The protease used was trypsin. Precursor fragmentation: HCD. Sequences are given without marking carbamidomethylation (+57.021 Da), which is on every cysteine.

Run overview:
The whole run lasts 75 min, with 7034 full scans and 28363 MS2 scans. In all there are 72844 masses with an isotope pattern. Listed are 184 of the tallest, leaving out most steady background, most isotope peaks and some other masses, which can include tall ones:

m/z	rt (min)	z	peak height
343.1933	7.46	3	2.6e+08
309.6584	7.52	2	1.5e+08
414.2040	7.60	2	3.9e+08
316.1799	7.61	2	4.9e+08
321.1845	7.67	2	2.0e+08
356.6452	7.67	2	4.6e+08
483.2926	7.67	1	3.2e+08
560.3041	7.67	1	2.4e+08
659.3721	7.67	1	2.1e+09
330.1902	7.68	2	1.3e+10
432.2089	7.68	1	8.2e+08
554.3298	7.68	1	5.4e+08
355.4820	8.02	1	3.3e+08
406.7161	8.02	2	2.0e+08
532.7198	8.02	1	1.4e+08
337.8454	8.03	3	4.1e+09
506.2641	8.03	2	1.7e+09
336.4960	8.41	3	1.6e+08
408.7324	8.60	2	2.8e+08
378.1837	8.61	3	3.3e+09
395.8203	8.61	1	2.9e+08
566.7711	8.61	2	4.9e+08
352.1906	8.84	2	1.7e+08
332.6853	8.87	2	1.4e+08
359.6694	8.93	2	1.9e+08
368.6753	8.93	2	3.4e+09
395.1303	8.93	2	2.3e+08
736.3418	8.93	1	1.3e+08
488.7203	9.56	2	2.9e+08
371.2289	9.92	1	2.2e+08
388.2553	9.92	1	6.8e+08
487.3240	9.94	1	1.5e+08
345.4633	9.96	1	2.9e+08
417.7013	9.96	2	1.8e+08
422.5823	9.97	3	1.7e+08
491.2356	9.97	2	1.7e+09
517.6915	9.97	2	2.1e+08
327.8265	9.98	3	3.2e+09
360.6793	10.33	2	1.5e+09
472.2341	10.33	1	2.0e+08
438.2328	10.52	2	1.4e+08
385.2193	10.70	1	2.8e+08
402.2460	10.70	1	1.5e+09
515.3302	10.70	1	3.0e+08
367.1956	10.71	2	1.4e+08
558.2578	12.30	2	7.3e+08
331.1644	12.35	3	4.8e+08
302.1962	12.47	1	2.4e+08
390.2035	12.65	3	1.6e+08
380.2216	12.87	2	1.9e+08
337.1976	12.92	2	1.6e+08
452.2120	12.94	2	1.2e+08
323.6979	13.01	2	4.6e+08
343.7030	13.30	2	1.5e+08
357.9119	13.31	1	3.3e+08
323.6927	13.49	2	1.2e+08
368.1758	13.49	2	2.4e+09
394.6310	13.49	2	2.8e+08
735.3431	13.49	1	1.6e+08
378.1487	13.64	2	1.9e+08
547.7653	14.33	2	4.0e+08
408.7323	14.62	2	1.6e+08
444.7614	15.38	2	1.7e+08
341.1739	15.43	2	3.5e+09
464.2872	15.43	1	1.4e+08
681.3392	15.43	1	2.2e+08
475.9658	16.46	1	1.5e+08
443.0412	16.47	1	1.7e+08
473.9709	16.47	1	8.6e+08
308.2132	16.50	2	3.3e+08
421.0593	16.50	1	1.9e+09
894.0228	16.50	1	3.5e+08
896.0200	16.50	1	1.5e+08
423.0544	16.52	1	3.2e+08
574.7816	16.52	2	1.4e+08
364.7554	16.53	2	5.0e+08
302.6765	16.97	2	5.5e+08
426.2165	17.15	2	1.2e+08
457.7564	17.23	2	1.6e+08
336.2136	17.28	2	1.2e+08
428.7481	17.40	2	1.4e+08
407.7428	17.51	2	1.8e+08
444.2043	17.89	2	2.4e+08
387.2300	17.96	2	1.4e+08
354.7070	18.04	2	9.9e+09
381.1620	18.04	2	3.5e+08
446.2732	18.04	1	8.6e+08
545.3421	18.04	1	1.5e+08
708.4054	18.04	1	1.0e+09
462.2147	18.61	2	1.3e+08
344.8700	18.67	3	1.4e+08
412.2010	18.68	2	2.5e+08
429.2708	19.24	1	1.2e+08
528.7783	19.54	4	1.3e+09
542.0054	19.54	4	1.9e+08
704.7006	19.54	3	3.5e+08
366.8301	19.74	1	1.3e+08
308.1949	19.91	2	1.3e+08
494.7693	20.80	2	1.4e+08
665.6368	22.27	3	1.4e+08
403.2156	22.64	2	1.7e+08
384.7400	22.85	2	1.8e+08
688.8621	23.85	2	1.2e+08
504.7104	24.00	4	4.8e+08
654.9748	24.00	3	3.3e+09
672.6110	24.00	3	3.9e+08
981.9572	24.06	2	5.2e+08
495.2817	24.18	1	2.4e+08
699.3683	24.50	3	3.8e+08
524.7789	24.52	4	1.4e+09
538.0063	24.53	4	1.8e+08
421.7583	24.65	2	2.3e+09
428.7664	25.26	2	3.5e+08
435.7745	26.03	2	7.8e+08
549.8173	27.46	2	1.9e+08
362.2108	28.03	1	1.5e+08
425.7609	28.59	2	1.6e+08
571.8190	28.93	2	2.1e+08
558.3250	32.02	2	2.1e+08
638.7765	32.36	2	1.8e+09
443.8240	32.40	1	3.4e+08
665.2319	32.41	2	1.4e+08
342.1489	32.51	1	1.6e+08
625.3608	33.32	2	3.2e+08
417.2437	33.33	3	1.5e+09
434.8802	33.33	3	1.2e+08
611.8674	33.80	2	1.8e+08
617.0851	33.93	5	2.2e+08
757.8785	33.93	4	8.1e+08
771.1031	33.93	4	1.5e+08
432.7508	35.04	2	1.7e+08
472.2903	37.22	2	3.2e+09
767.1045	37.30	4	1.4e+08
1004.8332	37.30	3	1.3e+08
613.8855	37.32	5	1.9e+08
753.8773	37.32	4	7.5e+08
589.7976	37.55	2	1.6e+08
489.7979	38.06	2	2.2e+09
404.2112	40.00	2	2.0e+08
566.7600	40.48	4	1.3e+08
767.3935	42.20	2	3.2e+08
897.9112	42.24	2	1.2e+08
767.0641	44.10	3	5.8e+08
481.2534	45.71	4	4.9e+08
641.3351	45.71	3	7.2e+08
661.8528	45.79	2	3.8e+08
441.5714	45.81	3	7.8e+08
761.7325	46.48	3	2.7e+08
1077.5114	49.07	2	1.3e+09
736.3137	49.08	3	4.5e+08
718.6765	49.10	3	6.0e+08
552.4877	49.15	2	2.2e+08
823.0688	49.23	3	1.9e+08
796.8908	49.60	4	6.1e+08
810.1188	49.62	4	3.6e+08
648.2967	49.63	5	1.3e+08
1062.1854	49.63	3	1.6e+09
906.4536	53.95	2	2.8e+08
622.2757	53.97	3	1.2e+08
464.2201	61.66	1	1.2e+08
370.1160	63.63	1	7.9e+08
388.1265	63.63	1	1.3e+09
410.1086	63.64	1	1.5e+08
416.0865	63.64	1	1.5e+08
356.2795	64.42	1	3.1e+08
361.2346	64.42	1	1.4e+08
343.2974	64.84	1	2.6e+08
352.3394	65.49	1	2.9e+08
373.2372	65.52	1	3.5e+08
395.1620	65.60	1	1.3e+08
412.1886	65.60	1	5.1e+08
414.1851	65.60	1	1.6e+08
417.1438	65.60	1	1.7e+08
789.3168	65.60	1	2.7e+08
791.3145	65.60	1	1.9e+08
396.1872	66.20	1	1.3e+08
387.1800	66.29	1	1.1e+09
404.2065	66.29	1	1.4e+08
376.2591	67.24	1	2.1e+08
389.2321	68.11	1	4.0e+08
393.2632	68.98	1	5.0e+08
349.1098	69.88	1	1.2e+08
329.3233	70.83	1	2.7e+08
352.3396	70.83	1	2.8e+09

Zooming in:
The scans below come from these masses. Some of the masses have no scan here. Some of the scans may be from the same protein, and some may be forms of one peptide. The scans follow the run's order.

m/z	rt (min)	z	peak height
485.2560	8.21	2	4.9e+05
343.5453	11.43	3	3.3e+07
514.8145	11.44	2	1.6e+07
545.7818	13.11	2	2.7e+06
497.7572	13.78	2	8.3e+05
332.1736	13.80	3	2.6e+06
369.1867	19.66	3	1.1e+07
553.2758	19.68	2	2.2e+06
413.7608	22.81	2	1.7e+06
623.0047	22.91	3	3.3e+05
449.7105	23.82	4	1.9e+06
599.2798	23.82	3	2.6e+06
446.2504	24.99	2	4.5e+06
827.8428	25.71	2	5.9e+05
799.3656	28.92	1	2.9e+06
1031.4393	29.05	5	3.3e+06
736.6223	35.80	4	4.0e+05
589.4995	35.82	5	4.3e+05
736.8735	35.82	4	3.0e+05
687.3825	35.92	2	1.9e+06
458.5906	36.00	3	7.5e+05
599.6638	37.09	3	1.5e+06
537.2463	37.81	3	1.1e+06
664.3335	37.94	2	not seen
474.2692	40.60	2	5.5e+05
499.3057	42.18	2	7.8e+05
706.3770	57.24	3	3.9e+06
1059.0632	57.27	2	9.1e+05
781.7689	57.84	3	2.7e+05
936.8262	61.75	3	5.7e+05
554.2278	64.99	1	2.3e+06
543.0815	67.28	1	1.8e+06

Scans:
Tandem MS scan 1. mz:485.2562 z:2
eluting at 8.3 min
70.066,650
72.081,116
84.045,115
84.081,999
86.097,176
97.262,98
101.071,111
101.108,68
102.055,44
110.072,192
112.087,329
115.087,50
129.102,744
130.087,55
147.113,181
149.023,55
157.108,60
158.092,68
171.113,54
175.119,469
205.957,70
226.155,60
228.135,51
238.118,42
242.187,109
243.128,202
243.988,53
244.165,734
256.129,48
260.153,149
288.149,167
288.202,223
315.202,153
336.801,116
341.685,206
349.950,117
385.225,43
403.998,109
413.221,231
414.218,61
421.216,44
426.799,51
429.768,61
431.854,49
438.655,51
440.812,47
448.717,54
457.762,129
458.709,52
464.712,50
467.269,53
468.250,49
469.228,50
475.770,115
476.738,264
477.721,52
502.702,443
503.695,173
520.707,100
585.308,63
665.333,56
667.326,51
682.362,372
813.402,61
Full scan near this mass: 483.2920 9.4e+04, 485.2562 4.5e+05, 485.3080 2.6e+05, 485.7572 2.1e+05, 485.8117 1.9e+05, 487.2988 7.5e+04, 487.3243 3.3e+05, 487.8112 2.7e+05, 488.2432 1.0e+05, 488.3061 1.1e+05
Leading candidate: RMPPANQR (0.99)
Annotation:
- immonium P, 70.066
- immonium Q-NH3, 84.045
- immonium Q, 101.071
- immonium R-NH3, 112.087
- y1-H2O, 157.108
- y1-NH3, 158.092
- y1, 175.119
- a2, 260.153
- b2, 288.149
- y6++, 341.685
- p-NH3++, 476.738
- y5, 585.308
- y6-NH3, 665.333
- y6, 682.362
- y7, 813.402

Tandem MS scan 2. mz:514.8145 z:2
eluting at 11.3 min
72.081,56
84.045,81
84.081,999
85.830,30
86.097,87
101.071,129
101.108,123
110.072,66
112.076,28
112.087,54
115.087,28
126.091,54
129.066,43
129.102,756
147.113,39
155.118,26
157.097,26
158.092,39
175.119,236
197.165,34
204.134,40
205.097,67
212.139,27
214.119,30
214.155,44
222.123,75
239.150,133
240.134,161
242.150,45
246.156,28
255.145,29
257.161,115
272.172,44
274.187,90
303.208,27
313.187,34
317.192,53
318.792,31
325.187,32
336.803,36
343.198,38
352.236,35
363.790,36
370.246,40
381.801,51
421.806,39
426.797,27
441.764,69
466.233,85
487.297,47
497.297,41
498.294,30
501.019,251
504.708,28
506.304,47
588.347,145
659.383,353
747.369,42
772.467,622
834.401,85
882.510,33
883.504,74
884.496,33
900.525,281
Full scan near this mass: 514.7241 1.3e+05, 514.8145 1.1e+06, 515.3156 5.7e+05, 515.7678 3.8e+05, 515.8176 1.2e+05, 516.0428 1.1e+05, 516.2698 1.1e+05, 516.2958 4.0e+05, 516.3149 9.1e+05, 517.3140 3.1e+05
Leading candidate: QKLQEKVR (0.95)
Annotation:
- immonium V, 72.081
- immonium E-H2O, 84.045
- immonium K-NH3, 84.081
- immonium L/I, 86.097
- a1, 101.071
- immonium K, 101.108
- immonium R-NH3, 112.087
- y1-NH3, 158.092
- y1, 175.119
- b2-H2O, 239.150
- b2-NH3, 240.134
- b2, 257.161
- y2, 274.187
- b3-H2O, 352.236
- b3, 370.246
- p-NH3++, 506.304
- y5, 659.383
- y6, 772.467

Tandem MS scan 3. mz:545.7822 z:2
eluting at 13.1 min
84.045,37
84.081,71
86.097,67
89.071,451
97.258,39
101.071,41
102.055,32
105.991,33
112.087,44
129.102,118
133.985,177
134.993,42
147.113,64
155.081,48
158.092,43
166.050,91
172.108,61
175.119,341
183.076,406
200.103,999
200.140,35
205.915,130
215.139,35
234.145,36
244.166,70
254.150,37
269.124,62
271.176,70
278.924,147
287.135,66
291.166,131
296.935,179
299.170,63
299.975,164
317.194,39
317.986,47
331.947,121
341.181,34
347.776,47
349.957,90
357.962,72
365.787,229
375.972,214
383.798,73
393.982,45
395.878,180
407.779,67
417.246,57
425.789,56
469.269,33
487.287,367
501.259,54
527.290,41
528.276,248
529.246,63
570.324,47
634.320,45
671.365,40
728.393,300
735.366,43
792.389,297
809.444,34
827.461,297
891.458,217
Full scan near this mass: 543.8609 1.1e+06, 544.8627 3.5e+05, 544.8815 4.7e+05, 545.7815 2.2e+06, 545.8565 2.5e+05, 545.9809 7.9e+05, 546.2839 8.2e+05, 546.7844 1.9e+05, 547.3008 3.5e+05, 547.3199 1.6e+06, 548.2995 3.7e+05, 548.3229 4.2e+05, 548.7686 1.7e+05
Leading candidate: AQVGTM(ox)PVGSK (0.99)
Annotation:
- immonium Q-NH3, 84.045
- immonium K-NH3, 84.081
- immonium Q, 101.071
- y1-H2O, 129.102
- y1, 147.113
- a2, 172.108
- b2-NH3, 183.076
- b2, 200.103
- y2, 234.145
- PVG internal, 254.150
- a3, 271.176
- y3, 291.166
- b3, 299.170
- PVGS internal, 341.181
- y5, 487.287
- y10-H2O++, 501.259
- y6-CH4SO, 570.324
- y6, 634.320
- y8-CH4SO, 728.393
- y7, 735.366
- y8, 792.389
- y9-CH4SO, 827.461
- y9, 891.458

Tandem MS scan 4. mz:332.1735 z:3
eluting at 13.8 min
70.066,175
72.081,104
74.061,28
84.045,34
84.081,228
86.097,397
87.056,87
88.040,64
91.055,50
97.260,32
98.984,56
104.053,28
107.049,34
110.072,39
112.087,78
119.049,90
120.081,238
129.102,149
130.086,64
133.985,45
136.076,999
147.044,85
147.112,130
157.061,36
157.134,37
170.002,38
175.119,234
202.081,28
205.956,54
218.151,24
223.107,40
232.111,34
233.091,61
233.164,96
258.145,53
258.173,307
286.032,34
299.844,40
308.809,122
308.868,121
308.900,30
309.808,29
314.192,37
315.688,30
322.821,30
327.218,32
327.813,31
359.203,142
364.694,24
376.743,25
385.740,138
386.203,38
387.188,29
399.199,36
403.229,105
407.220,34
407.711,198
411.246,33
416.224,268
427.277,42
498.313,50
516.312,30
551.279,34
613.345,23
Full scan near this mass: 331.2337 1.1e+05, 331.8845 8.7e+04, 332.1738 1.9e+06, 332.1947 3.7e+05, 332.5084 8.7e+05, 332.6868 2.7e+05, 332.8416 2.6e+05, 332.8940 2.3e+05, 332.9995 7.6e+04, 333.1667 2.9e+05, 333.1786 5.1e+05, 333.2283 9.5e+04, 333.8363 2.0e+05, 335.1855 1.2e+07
Leading candidate: YNSDALRR (0.99)
Annotation:
- immonium L/I, 86.097
- immonium N, 87.056
- immonium D, 88.040
- immonium R-NH3, 112.087
- immonium Y, 136.076
- y1, 175.119
- NS internal, 202.081
- y4++, 258.173
- y2-NH3, 314.192
- y5++, 315.688
- y6++, 359.203
- SDAL internal, 387.188
- y7-H2O++, 407.220
- y7-NH3++, 407.711
- y7++, 416.224
- y3-NH3, 427.277
- y4-NH3, 498.313
- y5-NH3, 613.345

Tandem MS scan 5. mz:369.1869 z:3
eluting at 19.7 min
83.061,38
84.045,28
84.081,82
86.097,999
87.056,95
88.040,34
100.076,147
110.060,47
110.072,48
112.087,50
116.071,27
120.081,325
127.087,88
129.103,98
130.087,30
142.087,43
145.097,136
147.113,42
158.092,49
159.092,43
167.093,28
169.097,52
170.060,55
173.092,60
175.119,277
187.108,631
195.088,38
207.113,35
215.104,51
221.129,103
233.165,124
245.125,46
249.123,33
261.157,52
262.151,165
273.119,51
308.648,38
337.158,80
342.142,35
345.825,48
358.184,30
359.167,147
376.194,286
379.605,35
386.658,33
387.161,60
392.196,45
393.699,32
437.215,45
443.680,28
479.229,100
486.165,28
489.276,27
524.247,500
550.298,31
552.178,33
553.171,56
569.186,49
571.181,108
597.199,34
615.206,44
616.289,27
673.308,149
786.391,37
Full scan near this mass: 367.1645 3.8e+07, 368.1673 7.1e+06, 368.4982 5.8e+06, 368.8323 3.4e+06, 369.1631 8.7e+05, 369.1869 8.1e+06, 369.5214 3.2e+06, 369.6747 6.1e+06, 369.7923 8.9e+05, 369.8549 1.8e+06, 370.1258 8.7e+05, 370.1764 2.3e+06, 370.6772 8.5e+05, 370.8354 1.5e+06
Leading candidate: ATFIGHSMGGK (0.99)
Annotation:
- immonium K-NH3, 84.081
- immonium L/I, 86.097
- immonium H, 110.072
- immonium F, 120.081
- y1-H2O, 129.103
- y1-NH3, 130.087
- a2, 145.097
- y1, 147.113
- GH-CO internal, 167.093
- b2, 173.092
- y2-NH3, 187.108
- GH internal, 195.088
- TF-CO internal, 221.129
- TF internal, 249.123
- y3, 261.157
- y6++, 308.648
- y7++, 337.158
- y4, 392.196
- y8++, 393.699
- y5, 479.229
- y6, 616.289
- y7, 673.308
- y8, 786.391

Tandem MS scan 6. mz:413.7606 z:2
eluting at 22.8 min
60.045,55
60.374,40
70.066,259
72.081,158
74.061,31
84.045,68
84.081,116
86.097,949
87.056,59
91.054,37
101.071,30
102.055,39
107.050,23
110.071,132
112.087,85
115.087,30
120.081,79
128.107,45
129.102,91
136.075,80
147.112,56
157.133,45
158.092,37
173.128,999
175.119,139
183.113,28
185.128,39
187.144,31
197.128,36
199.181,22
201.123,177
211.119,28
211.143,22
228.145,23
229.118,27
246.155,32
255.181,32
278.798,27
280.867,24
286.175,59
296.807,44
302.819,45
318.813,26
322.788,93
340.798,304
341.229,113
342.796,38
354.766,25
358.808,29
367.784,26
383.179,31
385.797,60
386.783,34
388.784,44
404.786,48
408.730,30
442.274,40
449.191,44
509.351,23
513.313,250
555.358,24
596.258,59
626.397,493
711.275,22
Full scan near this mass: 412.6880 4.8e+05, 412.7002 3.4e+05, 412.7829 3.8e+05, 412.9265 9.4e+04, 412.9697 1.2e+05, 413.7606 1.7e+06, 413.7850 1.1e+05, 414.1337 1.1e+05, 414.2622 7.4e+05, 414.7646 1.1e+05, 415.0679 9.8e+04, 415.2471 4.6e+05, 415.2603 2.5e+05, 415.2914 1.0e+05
Leading candidate: SIIARPVA (0.90)
Annotation:
- a1, 60.045
- immonium P, 70.066
- immonium V, 72.081
- immonium L/I, 86.097
- immonium R-NH3, 112.087
- IA-CO internal, 157.133
- a2, 173.128
- b2-H2O, 183.113
- IA internal, 185.128
- PV internal, 197.128
- b2, 201.123
- AR internal, 228.145
- y3, 286.175
- IAR internal, 341.229
- y4, 442.274
- y5, 513.313
- y6, 626.397

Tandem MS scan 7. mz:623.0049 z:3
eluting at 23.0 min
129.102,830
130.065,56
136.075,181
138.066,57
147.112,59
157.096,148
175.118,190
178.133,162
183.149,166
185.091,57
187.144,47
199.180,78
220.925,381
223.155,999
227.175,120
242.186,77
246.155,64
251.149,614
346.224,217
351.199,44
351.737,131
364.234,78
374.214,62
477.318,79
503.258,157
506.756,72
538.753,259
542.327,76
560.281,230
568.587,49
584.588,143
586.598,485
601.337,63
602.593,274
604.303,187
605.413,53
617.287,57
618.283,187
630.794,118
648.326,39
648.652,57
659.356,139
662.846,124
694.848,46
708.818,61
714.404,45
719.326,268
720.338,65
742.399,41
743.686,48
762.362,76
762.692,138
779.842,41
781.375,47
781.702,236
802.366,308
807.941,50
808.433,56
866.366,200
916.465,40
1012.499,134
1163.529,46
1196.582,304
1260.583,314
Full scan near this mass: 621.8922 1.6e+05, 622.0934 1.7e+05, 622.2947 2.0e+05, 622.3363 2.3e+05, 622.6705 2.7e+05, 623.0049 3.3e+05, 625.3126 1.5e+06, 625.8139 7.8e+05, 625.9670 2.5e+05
Leading candidate: HILLKPSPIM(ox)TDQ(deam)QAR with an M+2 precursor (0.85) / HILLKPSPIM(ox)TDQQ(deam)AR with an M+2 precursor (0.05)
Annotation, assuming the first:
- PS-CO internal, 157.096
- y1, 175.118
- PS internal, 185.091
- IL-CO internal, 199.180
- a2, 223.155
- IL internal, 227.175
- LK internal, 242.186
- y2, 246.155
- b2, 251.149
- b3-H2O, 346.224
- b6++, 351.737
- b3, 364.234
- y3, 374.214
- b4, 477.318
- y4, 503.258
- y9-CH4SO++, 506.756
- y9++, 538.753
- b5, 605.413
- y5, 618.283
- y11++, 630.794
- y12-CH4SO++, 662.846
- y12++, 694.848
- y6, 719.326
- y7-CH4SO, 802.366
- y7, 866.366
- y9-CH4SO, 1012.499
- y10, 1163.529
- y11-CH4SO, 1196.582
- y11, 1260.583

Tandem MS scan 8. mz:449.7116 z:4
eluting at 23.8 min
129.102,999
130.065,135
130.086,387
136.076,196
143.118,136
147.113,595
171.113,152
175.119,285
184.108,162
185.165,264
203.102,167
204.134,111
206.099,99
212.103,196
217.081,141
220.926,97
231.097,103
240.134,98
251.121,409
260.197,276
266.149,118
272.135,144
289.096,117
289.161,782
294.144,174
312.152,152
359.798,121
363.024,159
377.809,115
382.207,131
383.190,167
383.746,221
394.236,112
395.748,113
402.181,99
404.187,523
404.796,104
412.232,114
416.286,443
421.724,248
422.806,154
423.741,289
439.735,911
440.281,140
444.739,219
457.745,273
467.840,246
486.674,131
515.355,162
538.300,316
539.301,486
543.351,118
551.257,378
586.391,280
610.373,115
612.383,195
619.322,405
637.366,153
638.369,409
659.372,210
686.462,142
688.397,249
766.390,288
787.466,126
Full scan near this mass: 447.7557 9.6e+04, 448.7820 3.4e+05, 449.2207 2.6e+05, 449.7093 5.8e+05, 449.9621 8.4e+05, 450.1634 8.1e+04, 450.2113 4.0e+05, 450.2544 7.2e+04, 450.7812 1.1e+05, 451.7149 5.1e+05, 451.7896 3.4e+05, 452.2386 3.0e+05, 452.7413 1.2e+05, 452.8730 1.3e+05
Leading candidate: TEKEWDKADAAFDNR (0.90)
Annotation:
- y1, 175.119
- a2, 203.102
- b2, 231.097
- y2-NH3, 272.135
- y2, 289.161
- y3, 404.187
- y4, 551.257

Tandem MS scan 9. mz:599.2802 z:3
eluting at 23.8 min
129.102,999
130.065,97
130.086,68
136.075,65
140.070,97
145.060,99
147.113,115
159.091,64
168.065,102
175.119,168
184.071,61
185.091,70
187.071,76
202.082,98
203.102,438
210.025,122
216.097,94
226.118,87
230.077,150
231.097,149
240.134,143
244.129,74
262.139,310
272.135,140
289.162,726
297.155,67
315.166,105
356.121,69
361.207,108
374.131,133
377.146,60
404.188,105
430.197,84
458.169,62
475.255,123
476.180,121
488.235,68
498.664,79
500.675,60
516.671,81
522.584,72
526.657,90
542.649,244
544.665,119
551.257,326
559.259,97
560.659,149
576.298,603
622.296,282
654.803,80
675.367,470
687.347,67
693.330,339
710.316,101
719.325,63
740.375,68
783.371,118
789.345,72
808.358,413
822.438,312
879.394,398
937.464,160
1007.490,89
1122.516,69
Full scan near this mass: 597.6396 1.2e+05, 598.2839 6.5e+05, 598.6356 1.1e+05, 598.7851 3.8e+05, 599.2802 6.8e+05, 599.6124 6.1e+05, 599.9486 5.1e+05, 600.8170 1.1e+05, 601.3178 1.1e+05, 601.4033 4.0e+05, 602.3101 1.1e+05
Same neutral mass as scan 8, in a different charge state and at about the same time. Shared peaks include that scan's b2, y1, y2, y3 and y4.
Leading candidate: TEKEWDKADAAFDNR (0.99)
Annotation:
- immonium W, 159.091
- y1, 175.119
- a2, 203.102
- b2, 231.097
- y2-NH3, 272.135
- y2, 289.162
- DKA internal, 315.166
- FDN internal, 377.146
- y3, 404.188
- b4, 488.235
- y13+++, 522.584
- y4, 551.257
- y5, 622.296
- y11++, 654.803
- y6, 693.330
- y12-H2O++, 710.316
- y12++, 719.325
- y13++, 783.371
- b6, 789.345
- y7, 808.358
- y8, 879.394
- y9, 1007.490
- y10, 1122.516

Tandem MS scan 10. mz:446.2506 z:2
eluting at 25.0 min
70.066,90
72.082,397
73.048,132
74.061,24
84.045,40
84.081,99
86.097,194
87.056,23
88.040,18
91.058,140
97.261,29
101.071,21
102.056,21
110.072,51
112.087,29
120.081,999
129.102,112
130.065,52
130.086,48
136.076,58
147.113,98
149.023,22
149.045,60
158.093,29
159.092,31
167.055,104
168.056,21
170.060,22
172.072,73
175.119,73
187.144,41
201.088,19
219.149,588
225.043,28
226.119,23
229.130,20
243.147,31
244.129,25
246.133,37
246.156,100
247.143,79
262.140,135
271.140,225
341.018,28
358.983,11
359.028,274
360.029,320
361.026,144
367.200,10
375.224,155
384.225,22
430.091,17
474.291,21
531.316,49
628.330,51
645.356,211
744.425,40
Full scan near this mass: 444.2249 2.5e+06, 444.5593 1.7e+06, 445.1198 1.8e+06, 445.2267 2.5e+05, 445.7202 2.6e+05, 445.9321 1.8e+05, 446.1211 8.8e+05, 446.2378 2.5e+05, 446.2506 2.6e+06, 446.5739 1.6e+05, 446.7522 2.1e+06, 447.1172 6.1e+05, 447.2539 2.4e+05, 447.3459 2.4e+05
Leading candidate: FVNGVLDK (0.99)
Annotation:
- immonium V, 72.082
- immonium K-NH3, 84.081
- immonium L/I, 86.097
- immonium N, 87.056
- immonium D, 88.040
- immonium F, 120.081
- y1-H2O, 129.102
- y1-NH3, 130.086
- y1, 147.113
- NG internal, 172.072
- a2, 219.149
- y2-H2O, 244.129
- b2, 247.143
- y2, 262.140
- VNG internal, 271.140
- y3, 375.224
- NGVL internal, 384.225
- y4, 474.291
- y5, 531.316
- y6-NH3, 628.330
- y6, 645.356
- y7, 744.425

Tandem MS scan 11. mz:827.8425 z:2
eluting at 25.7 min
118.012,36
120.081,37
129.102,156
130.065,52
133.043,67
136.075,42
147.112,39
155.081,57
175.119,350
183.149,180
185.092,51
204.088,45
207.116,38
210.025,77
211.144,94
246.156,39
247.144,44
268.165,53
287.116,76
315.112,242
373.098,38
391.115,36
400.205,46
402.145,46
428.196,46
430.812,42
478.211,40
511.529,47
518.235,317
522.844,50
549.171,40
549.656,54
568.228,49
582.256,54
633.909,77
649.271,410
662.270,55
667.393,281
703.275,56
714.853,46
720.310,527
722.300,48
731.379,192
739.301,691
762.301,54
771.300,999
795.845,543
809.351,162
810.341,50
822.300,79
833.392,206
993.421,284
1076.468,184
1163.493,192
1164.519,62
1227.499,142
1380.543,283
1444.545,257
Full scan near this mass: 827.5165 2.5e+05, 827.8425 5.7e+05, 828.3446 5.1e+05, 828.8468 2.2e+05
Leading candidate: LPGCSM(ox)CLAMNNDR (0.99)
Annotation:
- immonium C(cam), 133.043
- PG internal, 155.081
- y1, 175.119
- a2, 183.149
- b2, 211.144
- b3, 268.165
- PGC internal, 315.112
- PGCS internal, 402.145
- b4, 428.196
- y4, 518.235
- y5, 649.271
- b6, 662.270
- y6-NH3, 703.275
- y6, 720.310
- y13-CH4SO++, 739.301
- y13-H2O++, 762.301
- y13++, 771.300
- p-CH4SO++, 795.845
- b7, 822.300
- y7, 833.392
- y8, 993.421
- y9-CH4SO, 1076.468
- y10-CH4SO, 1163.493
- y10, 1227.499
- y12-CH4SO, 1380.543
- y12, 1444.545

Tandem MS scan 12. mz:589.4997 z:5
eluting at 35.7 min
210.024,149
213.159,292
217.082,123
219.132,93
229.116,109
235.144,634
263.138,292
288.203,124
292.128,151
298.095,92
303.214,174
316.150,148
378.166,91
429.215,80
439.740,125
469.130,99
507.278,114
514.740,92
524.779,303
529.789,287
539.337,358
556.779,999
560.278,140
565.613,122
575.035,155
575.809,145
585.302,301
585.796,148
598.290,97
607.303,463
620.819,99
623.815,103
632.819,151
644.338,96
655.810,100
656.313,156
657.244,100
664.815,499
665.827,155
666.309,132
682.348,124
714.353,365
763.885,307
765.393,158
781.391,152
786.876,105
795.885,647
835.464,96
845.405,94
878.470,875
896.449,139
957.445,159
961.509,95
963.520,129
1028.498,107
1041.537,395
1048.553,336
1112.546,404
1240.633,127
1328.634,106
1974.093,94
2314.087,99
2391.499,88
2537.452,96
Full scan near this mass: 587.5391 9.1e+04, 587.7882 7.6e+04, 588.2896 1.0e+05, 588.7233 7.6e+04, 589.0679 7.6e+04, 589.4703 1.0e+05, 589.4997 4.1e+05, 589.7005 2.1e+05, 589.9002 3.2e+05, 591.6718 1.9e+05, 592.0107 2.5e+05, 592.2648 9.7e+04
Leading candidate: IVGIHTEGAYQAIYVDTPGLHM(ox)EEKR (0.90)
Annotation:
- b2, 213.159
- DT internal, 217.082
- YV-CO internal, 235.144
- YV internal, 263.138
- YQ internal, 292.128
- y2, 303.214
- VDT internal, 316.150
- YVD internal, 378.166
- b9++, 439.740
- y9-CH4SO++, 524.779
- y9++, 556.779
- b11++, 585.302
- y10-H2O++, 598.290
- y10++, 607.303
- b12++, 620.819
- y11-CH4SO++, 632.819
- y5-CH4SO, 644.338
- y11-H2O++, 655.810
- y11-NH3++, 656.313
- y11++, 664.815
- y12-CH4SO++, 682.348
- y12++, 714.353
- y13-CH4SO++, 763.885
- y6-CH4SO, 781.391
- y13-H2O++, 786.876
- y13++, 795.885
- y6, 845.405
- b9, 878.470
- b10, 1041.537
- y9-CH4SO, 1048.553
- y9, 1112.546
- b12, 1240.633
- y11, 1328.634

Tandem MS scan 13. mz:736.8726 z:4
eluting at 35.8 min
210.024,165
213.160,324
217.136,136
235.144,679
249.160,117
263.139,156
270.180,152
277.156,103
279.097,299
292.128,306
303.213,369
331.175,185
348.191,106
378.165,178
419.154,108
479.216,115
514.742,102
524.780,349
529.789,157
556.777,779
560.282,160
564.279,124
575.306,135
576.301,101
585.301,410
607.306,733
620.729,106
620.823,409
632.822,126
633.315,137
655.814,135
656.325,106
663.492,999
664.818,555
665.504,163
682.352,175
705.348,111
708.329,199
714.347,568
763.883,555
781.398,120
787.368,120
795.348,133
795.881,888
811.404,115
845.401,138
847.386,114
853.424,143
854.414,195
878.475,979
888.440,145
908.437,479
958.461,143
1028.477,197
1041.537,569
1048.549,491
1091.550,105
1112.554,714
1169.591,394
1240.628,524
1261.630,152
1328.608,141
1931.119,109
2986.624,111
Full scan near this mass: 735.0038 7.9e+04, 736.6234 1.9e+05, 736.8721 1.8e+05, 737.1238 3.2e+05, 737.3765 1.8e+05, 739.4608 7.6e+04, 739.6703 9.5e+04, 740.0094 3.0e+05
Leading candidate: IVGIHTEGAYQAIYVDTPGLHM(ox)EEKR with an M+1 precursor (0.99)
Annotation:
- b2, 213.160
- YV-CO internal, 235.144
- IY-CO internal, 249.160
- YV internal, 263.139
- b3, 270.180
- IY internal, 277.156
- YQ internal, 292.128
- y2, 303.213
- AIY internal, 348.191
- YVD internal, 378.165
- YVDT internal, 479.216
- y9-CH4SO++, 524.780
- y9++, 556.777
- y10-CH4SO++, 575.306
- b11-H2O++, 576.301
- b11++, 585.301
- y10++, 607.306
- b12++, 620.823
- y11-H2O++, 655.814
- y11++, 664.818
- y12-CH4SO++, 682.352
- y12-H2O++, 705.348
- y5, 708.329
- y12++, 714.347
- y13-CH4SO++, 763.883
- y6-CH4SO, 781.398
- y13-NH3++, 787.368
- y13++, 795.881
- y6, 845.401
- y22+++, 854.414
- b9, 878.475
- y7, 958.461
- b10, 1041.537
- y9-CH4SO, 1048.549
- y9, 1112.554
- b11, 1169.591
- b12, 1240.628
- y11, 1328.608

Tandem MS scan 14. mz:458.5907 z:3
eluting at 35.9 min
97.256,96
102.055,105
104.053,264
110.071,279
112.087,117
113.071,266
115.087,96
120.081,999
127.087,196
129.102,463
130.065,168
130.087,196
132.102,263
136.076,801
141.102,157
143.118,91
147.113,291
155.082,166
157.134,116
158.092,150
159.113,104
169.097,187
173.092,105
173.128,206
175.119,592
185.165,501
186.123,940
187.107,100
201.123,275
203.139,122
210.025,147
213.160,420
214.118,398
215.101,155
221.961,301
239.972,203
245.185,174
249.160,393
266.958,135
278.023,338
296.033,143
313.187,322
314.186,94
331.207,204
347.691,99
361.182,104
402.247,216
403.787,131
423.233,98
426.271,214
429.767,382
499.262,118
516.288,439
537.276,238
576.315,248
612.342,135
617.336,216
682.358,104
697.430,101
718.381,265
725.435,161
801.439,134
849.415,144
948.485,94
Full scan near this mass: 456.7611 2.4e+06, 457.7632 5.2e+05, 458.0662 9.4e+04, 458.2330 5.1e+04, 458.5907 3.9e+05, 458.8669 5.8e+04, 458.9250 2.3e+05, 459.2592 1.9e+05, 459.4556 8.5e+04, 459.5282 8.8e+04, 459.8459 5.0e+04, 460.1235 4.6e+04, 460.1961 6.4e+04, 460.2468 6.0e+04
Leading candidate: NVVLVMTTNAGVR (0.99)
Annotation:
- immonium M, 104.053
- immonium R-NH3, 112.087
- y1-NH3, 158.092
- y1, 175.119
- a2, 186.123
- b2, 214.118
- b3, 313.187
- y3-NH3, 314.186
- y3, 331.207
- y4, 402.247
- b4, 426.271
- y5-NH3, 499.262
- y5, 516.288
- y6, 617.336
- y7, 718.381
- y8, 849.415
- y9, 948.485

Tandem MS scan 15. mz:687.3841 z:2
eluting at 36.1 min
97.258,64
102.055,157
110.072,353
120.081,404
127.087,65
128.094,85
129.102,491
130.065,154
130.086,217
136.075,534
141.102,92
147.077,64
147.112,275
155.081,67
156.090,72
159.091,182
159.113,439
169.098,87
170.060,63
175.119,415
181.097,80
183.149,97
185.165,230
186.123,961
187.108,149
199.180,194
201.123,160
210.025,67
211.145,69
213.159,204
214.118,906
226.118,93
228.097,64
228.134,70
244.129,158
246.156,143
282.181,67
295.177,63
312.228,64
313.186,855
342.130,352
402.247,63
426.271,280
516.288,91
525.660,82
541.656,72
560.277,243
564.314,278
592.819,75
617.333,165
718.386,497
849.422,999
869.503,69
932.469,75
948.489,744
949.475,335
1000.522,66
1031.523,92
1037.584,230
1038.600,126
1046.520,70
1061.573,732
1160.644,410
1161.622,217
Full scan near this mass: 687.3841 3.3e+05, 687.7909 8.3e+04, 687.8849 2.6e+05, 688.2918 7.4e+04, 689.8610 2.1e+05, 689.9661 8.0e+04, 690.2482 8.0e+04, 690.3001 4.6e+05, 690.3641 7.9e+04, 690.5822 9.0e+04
Same neutral mass as scan 14, at another charge and at about the same time. Shared peaks include that scan's b4, y1, y4, y5, y6, y7, y8 and y9.
Leading candidate: NVVLVMTTNAGVR (0.99)
Annotation:
- y1, 175.119
- VL-CO internal, 185.165
- a2, 186.123
- VL internal, 213.159
- b2, 214.118
- AGV internal, 228.134
- b3-H2O, 295.177
- VVL internal, 312.228
- b3, 313.186
- y4, 402.247
- b4, 426.271
- y5, 516.288
- y6, 617.333
- y7, 718.386
- y8, 849.422
- y9, 948.489
- y10, 1061.573
- y11, 1160.644

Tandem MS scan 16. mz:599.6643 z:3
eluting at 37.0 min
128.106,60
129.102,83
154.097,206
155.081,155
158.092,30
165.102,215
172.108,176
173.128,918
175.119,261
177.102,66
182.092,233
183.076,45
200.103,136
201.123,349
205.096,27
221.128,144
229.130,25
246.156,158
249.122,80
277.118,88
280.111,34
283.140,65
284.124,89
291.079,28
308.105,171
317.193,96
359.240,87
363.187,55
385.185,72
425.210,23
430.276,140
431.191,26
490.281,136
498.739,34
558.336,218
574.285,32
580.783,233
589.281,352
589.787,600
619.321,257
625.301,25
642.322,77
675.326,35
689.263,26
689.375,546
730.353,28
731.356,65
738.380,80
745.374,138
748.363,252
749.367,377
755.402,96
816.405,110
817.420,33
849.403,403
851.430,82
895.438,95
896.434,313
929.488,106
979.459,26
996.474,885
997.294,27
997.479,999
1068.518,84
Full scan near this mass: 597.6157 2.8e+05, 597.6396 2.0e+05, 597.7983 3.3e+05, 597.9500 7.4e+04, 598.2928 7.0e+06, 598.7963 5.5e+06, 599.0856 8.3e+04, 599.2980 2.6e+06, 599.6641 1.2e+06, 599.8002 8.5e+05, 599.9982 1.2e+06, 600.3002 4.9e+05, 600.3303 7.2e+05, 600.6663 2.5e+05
Leading candidate: ITANQNLIIAGVPESQ(deam)K (0.30) / something else (0.70)
Annotation:
- y1-H2O, 129.102
- y3, 363.187
- y5, 589.281
- b6-NH3, 625.301
- b6, 642.322
- b7-NH3, 738.380
- y7, 745.374
- b7, 755.402
- y8, 816.405
- y9, 929.488

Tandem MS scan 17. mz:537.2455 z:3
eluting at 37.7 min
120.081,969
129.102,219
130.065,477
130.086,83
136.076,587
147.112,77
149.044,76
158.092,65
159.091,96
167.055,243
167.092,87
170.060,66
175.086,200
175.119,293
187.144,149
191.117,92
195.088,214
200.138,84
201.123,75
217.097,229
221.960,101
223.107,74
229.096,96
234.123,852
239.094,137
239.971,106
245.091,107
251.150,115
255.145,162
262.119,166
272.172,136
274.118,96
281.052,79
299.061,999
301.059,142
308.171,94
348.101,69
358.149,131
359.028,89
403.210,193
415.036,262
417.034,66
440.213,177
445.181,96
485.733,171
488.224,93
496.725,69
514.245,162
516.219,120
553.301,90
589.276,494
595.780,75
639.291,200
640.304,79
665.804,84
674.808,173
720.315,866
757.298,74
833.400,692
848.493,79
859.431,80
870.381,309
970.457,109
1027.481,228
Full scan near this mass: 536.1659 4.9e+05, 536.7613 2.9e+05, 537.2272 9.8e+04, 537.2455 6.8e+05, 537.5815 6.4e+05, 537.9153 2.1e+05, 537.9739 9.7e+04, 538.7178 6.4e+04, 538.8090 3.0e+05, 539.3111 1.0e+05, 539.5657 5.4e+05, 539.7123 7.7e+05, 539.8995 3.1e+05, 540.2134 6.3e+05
Leading candidate: no reliable match

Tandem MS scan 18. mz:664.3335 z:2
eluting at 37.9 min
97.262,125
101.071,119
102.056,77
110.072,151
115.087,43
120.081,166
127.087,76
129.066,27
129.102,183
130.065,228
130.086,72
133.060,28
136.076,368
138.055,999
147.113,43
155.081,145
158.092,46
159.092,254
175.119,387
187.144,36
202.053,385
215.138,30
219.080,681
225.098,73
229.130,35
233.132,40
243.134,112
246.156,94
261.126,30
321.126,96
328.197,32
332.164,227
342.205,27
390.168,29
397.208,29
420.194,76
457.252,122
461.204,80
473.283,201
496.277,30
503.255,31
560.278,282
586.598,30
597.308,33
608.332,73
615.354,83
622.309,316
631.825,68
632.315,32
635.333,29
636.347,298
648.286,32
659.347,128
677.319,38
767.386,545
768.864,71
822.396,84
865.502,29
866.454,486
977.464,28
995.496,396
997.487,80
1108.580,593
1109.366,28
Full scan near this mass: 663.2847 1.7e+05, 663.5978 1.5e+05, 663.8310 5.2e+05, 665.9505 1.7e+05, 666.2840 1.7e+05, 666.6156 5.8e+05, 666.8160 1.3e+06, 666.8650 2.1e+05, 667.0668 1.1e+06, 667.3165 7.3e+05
Leading candidate: AM(ox)LEVMYGAGLR with an M+1 precursor (0.99)
Annotation:
- GA-CO internal, 101.071
- immonium E, 102.056
- GA internal, 129.066
- immonium Y, 136.076
- b2-CH4SO, 155.081
- y1-NH3, 158.092
- y1, 175.119
- LE-CO internal, 215.138
- b2, 219.080
- M(ox)L-CO internal, 233.132
- LE internal, 243.134
- M(ox)L internal, 261.126
- y3-NH3, 328.197
- b3, 332.164
- LEV internal, 342.205
- M(ox)LE internal, 390.168
- b4-CH4SO, 397.208
- b4, 461.204
- y5, 473.283
- b5-CH4SO, 496.277
- b5, 560.278
- y6, 636.347
- y7, 767.386
- y8, 866.454
- y9, 995.496
- y10, 1108.580

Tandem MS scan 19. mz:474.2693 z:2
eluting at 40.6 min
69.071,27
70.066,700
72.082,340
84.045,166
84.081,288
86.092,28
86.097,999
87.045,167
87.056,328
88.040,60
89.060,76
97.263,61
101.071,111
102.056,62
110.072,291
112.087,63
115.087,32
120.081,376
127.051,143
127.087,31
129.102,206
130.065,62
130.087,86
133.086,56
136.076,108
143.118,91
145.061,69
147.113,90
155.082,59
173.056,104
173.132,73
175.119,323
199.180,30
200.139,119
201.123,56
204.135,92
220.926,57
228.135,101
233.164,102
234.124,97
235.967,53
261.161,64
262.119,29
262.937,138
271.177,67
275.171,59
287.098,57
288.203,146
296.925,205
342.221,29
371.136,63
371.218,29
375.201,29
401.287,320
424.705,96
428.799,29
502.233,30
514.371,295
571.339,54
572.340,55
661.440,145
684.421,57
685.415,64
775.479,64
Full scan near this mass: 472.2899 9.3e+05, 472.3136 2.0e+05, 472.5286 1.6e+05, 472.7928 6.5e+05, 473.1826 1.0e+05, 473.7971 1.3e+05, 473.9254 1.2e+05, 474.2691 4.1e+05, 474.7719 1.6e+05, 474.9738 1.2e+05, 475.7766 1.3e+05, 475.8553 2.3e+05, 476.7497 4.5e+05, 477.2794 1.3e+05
Leading candidate: GDNFLLIR (0.99)
Annotation:
- immonium L/I, 86.097
- immonium N, 87.056
- immonium D, 88.040
- immonium R-NH3, 112.087
- immonium F, 120.081
- a2, 145.061
- b2, 173.056
- y1, 175.119
- y2-NH3, 271.177
- b3, 287.098
- y2, 288.203
- NFL internal, 375.201
- y3, 401.287
- y4, 514.371
- y5, 661.440
- y6, 775.479

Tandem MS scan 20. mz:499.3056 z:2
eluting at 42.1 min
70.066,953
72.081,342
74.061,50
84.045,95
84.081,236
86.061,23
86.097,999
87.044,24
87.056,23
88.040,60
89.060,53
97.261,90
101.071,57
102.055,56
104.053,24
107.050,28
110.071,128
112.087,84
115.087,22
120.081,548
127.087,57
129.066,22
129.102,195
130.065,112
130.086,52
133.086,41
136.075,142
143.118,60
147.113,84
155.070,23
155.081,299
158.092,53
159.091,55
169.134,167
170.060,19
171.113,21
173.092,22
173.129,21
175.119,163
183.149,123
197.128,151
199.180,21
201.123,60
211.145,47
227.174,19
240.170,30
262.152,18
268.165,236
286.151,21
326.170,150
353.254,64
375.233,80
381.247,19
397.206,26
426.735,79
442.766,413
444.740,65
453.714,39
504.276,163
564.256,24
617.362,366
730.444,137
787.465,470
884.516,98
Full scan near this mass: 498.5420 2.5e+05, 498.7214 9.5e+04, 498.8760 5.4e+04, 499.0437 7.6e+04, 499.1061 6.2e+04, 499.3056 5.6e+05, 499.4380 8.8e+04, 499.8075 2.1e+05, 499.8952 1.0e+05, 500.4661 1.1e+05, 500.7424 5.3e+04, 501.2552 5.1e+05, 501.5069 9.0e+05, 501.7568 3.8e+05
Leading candidate: LPGILELSR (0.99)
Annotation:
- immonium P, 70.066
- immonium E-H2O, 84.045
- immonium L/I, 86.097
- immonium E, 102.055
- immonium R-NH3, 112.087
- PG-CO internal, 127.087
- GI-CO internal, 143.118
- PG internal, 155.081
- y1-NH3, 158.092
- GI internal, 171.113
- LS-CO internal, 173.129
- y1, 175.119
- a2, 183.149
- IL-CO internal, 199.180
- LS internal, 201.123
- b2, 211.145
- IL internal, 227.174
- a3, 240.170
- y2, 262.152
- b3, 268.165
- a4, 353.254
- y3, 375.233
- b4, 381.247
- y8++, 442.766
- y4, 504.276
- y5, 617.362
- y6, 730.444
- y7, 787.465
- y8, 884.516

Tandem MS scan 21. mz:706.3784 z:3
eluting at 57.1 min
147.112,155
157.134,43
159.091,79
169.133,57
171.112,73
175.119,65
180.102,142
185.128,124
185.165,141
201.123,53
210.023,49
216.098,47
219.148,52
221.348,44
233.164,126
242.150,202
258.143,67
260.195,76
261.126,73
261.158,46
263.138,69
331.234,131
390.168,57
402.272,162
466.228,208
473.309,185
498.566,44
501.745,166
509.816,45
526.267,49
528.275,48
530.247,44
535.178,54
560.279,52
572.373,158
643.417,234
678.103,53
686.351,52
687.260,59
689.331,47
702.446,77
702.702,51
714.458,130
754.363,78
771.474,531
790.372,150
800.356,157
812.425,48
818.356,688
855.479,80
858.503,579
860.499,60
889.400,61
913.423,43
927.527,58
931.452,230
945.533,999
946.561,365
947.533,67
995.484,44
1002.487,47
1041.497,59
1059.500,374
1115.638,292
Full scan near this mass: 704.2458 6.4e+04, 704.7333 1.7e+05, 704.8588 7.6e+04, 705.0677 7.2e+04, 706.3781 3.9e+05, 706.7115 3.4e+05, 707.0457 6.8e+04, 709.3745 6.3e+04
Leading candidate: LM(ox)EEEGILAGISSGAAVAAALK (0.99)
Annotation:
- y1, 147.112
- LA-CO internal, 157.134
- GI internal, 171.112
- LA internal, 185.128
- IS internal, 201.123
- SGA internal, 216.098
- LAG internal, 242.150
- GIS internal, 258.143
- y2, 260.195
- b2, 261.126
- y3, 331.234
- b3, 390.168
- y4, 402.272
- y5, 473.309
- y6, 572.373
- y7, 643.417
- b6-H2O, 687.260
- y8, 714.458
- b7-CH4SO, 754.363
- y9, 771.474
- b7-H2O, 800.356
- b7, 818.356
- y19-H2O++, 855.479
- y10, 858.503
- b8-H2O, 913.423
- y11-H2O, 927.527
- b8, 931.452
- y11, 945.533
- b9, 1002.487
- b10-H2O, 1041.497
- b10, 1059.500
- y13, 1115.638

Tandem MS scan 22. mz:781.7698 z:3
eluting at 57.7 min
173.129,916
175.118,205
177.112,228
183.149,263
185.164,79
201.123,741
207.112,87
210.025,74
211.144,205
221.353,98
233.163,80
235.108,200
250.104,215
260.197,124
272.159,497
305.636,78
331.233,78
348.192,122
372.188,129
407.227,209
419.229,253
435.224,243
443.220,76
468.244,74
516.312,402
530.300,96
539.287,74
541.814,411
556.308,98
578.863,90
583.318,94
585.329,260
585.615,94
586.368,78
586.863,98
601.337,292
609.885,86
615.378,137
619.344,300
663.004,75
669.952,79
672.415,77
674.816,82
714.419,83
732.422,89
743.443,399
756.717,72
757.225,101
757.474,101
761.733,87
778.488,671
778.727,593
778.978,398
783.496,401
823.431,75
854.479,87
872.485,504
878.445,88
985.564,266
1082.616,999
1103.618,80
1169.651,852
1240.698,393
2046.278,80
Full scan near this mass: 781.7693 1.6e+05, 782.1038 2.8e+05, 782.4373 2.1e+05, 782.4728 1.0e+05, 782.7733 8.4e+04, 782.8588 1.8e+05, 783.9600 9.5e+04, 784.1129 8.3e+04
Leading candidate: unidentified

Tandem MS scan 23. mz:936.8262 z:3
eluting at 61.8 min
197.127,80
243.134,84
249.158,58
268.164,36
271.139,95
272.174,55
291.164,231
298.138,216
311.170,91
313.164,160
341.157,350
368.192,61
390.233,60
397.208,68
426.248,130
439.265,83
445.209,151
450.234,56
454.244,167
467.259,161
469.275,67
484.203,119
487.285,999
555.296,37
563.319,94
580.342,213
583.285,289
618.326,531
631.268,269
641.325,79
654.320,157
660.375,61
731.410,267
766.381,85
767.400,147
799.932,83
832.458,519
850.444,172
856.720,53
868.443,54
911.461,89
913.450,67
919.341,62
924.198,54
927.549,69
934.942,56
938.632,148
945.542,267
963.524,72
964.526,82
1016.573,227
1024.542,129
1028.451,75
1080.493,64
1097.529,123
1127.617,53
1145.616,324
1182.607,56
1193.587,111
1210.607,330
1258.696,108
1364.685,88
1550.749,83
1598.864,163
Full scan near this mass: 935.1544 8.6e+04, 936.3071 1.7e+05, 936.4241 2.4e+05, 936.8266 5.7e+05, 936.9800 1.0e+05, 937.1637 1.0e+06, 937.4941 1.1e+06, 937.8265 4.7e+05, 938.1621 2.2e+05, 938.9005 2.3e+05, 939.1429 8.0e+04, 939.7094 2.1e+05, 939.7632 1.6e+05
Leading candidate: GEPAEFPVNGVIPGWIEALTLMPVGSK (0.99)
Annotation:
- PV internal, 197.127
- IE internal, 243.134
- IPG internal, 268.164
- VNG internal, 271.139
- y3, 291.164
- EPA internal, 298.138
- PVN internal, 311.170
- PGW internal, 341.157
- PVNG internal, 368.192
- y4, 390.233
- PAEF internal, 445.209
- IPGW internal, 454.244
- PVNGV internal, 467.259
- y5-H2O, 469.275
- b5, 484.203
- y5, 487.285
- PVNGVI internal, 580.342
- PGWIE internal, 583.285
- y6, 618.326
- b6, 631.268
- PAEFPV internal, 641.325
- PGWIEA internal, 654.320
- y7, 731.410
- y15++, 799.932
- y8, 832.458
- y9, 945.542
- y10, 1016.573
- b11-NH3, 1080.493
- b11, 1097.529
- y11-H2O, 1127.617
- y11, 1145.616
- a12, 1182.607
- b12-NH3, 1193.587
- b12, 1210.607
- y12, 1258.696
- b14, 1364.685
- b15, 1550.749
- y15, 1598.864

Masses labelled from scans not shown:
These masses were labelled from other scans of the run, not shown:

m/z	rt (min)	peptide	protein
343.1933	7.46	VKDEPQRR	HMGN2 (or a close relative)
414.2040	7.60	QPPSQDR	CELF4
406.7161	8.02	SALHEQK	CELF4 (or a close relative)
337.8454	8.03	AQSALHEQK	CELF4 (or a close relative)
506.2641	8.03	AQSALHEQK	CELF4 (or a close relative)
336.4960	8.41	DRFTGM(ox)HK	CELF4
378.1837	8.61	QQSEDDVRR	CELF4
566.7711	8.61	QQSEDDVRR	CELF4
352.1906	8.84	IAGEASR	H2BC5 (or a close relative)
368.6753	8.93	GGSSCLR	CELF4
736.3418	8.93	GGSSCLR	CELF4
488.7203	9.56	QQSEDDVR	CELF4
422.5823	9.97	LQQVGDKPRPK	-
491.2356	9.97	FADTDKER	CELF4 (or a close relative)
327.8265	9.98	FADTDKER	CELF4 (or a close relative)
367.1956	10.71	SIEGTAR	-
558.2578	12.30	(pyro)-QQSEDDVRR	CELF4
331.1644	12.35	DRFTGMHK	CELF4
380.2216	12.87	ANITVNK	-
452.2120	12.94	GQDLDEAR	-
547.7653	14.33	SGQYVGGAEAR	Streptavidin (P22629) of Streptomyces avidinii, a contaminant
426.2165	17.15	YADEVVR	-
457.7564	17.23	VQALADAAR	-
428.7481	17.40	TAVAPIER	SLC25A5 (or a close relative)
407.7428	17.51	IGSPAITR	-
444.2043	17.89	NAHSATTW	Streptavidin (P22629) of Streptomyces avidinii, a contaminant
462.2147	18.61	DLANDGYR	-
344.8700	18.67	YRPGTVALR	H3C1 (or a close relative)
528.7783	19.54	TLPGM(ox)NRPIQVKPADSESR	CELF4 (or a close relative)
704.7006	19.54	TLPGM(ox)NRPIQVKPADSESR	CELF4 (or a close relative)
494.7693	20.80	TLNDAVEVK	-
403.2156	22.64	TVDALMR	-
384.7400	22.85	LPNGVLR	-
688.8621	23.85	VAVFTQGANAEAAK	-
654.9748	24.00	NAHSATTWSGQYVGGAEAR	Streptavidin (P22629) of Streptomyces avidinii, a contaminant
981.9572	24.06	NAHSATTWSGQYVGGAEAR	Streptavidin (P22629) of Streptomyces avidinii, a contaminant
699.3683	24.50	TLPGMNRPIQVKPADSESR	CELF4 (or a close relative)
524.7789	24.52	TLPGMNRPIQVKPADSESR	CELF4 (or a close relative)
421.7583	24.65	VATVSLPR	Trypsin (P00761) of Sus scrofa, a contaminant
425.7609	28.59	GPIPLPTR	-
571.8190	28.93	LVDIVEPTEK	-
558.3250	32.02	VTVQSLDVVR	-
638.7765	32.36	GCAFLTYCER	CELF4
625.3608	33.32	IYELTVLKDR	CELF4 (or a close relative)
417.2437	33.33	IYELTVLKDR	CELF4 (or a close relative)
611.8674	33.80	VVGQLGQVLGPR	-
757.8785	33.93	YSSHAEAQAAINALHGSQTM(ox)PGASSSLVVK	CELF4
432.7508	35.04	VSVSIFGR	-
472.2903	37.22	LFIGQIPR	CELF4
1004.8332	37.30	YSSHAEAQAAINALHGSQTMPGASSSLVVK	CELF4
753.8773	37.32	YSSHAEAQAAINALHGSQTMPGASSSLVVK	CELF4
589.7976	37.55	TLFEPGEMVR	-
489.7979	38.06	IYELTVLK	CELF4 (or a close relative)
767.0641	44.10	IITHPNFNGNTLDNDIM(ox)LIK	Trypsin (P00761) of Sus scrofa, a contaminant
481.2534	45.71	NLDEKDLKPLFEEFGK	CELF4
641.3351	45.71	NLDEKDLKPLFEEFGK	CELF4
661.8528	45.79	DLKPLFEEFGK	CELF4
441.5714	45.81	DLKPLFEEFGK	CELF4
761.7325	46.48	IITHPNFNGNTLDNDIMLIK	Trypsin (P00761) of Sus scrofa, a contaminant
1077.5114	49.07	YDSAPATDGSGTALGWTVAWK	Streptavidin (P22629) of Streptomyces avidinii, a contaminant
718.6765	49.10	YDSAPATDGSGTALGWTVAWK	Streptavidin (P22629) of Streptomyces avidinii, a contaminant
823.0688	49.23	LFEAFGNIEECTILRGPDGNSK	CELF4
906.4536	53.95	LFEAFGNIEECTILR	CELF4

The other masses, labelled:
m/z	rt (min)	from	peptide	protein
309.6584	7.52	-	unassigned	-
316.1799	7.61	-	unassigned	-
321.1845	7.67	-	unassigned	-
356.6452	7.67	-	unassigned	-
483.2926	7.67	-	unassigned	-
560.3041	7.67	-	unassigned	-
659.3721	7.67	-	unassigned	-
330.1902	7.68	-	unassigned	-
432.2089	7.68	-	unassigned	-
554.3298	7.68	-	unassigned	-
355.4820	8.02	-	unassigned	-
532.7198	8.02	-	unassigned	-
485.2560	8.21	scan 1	RMPPANQR	-
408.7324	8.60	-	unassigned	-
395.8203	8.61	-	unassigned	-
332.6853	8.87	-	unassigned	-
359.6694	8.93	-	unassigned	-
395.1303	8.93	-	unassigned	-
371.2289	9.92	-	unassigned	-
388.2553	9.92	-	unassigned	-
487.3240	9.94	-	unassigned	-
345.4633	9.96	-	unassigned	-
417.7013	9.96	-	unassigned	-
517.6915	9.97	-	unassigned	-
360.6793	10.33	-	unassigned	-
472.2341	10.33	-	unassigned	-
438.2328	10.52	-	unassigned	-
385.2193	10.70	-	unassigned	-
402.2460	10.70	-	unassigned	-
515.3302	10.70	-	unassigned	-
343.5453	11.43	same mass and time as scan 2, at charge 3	QKLQEKVR	-
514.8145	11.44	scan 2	QKLQEKVR	-
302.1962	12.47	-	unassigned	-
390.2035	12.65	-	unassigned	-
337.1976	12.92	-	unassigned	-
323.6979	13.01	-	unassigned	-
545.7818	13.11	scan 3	AQVGTM(ox)PVGSK	-
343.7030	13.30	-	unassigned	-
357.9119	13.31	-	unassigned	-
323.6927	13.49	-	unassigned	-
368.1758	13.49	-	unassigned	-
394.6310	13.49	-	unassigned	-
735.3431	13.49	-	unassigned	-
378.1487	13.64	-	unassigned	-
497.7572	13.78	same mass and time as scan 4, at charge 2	YNSDALRR	-
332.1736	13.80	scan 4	YNSDALRR	-
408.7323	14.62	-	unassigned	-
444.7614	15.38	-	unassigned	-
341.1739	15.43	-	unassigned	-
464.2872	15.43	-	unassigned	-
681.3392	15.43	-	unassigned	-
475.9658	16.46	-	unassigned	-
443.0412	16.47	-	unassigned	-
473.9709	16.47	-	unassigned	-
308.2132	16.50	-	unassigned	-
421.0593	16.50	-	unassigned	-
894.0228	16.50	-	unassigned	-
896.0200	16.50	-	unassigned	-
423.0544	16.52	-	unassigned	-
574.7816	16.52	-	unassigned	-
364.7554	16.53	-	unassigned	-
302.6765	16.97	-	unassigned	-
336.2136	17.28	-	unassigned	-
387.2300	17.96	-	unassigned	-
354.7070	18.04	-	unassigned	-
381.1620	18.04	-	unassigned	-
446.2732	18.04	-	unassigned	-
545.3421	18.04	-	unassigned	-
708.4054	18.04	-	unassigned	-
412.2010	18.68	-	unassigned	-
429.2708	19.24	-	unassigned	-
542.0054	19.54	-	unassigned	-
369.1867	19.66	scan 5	ATFIGHSMGGK	-
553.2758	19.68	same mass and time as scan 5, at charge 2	ATFIGHSMGGK	-
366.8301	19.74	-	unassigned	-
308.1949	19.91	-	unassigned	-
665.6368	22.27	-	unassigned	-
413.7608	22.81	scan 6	SIIARPVA	-
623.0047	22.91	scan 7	HILLKPSPIM(ox)TDQ(deam)QAR with an M+2 precursor	-
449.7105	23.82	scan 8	TEKEWDKADAAFDNR	-
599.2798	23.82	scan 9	TEKEWDKADAAFDNR	-
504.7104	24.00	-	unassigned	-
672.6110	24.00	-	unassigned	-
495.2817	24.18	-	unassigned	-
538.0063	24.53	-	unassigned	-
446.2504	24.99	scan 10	FVNGVLDK	-
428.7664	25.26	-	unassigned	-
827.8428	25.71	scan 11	LPGCSM(ox)CLAMNNDR	-
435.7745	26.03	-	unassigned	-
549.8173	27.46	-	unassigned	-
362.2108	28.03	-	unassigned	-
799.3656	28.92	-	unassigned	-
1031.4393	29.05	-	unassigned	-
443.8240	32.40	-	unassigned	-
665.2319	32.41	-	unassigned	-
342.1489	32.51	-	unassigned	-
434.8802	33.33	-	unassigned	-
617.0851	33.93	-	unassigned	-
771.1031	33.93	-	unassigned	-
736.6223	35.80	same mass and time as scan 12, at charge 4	IVGIHTEGAYQAIYVDTPGLHM(ox)EEKR	-
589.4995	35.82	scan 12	IVGIHTEGAYQAIYVDTPGLHM(ox)EEKR	-
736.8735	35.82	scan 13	IVGIHTEGAYQAIYVDTPGLHM(ox)EEKR with an M+1 precursor	-
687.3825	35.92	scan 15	NVVLVMTTNAGVR	-
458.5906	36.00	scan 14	NVVLVMTTNAGVR	-
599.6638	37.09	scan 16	ITANQNLIIAGVPESQ(deam)K (only a guess)	-
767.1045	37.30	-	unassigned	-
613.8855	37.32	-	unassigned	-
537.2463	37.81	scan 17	unassigned	-
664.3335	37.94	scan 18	AM(ox)LEVMYGAGLR with an M+1 precursor	-
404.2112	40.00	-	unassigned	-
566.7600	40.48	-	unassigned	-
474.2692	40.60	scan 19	GDNFLLIR	-
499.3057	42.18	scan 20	LPGILELSR	-
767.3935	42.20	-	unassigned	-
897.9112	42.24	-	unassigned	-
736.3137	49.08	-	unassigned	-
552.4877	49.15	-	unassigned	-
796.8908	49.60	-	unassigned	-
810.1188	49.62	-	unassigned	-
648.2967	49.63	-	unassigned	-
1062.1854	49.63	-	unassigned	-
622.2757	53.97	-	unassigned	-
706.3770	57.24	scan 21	LM(ox)EEEGILAGISSGAAVAAALK	-
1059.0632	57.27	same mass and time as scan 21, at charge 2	LM(ox)EEEGILAGISSGAAVAAALK	-
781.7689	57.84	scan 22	unassigned	-
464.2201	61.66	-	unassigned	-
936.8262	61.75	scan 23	GEPAEFPVNGVIPGWIEALTLMPVGSK	-
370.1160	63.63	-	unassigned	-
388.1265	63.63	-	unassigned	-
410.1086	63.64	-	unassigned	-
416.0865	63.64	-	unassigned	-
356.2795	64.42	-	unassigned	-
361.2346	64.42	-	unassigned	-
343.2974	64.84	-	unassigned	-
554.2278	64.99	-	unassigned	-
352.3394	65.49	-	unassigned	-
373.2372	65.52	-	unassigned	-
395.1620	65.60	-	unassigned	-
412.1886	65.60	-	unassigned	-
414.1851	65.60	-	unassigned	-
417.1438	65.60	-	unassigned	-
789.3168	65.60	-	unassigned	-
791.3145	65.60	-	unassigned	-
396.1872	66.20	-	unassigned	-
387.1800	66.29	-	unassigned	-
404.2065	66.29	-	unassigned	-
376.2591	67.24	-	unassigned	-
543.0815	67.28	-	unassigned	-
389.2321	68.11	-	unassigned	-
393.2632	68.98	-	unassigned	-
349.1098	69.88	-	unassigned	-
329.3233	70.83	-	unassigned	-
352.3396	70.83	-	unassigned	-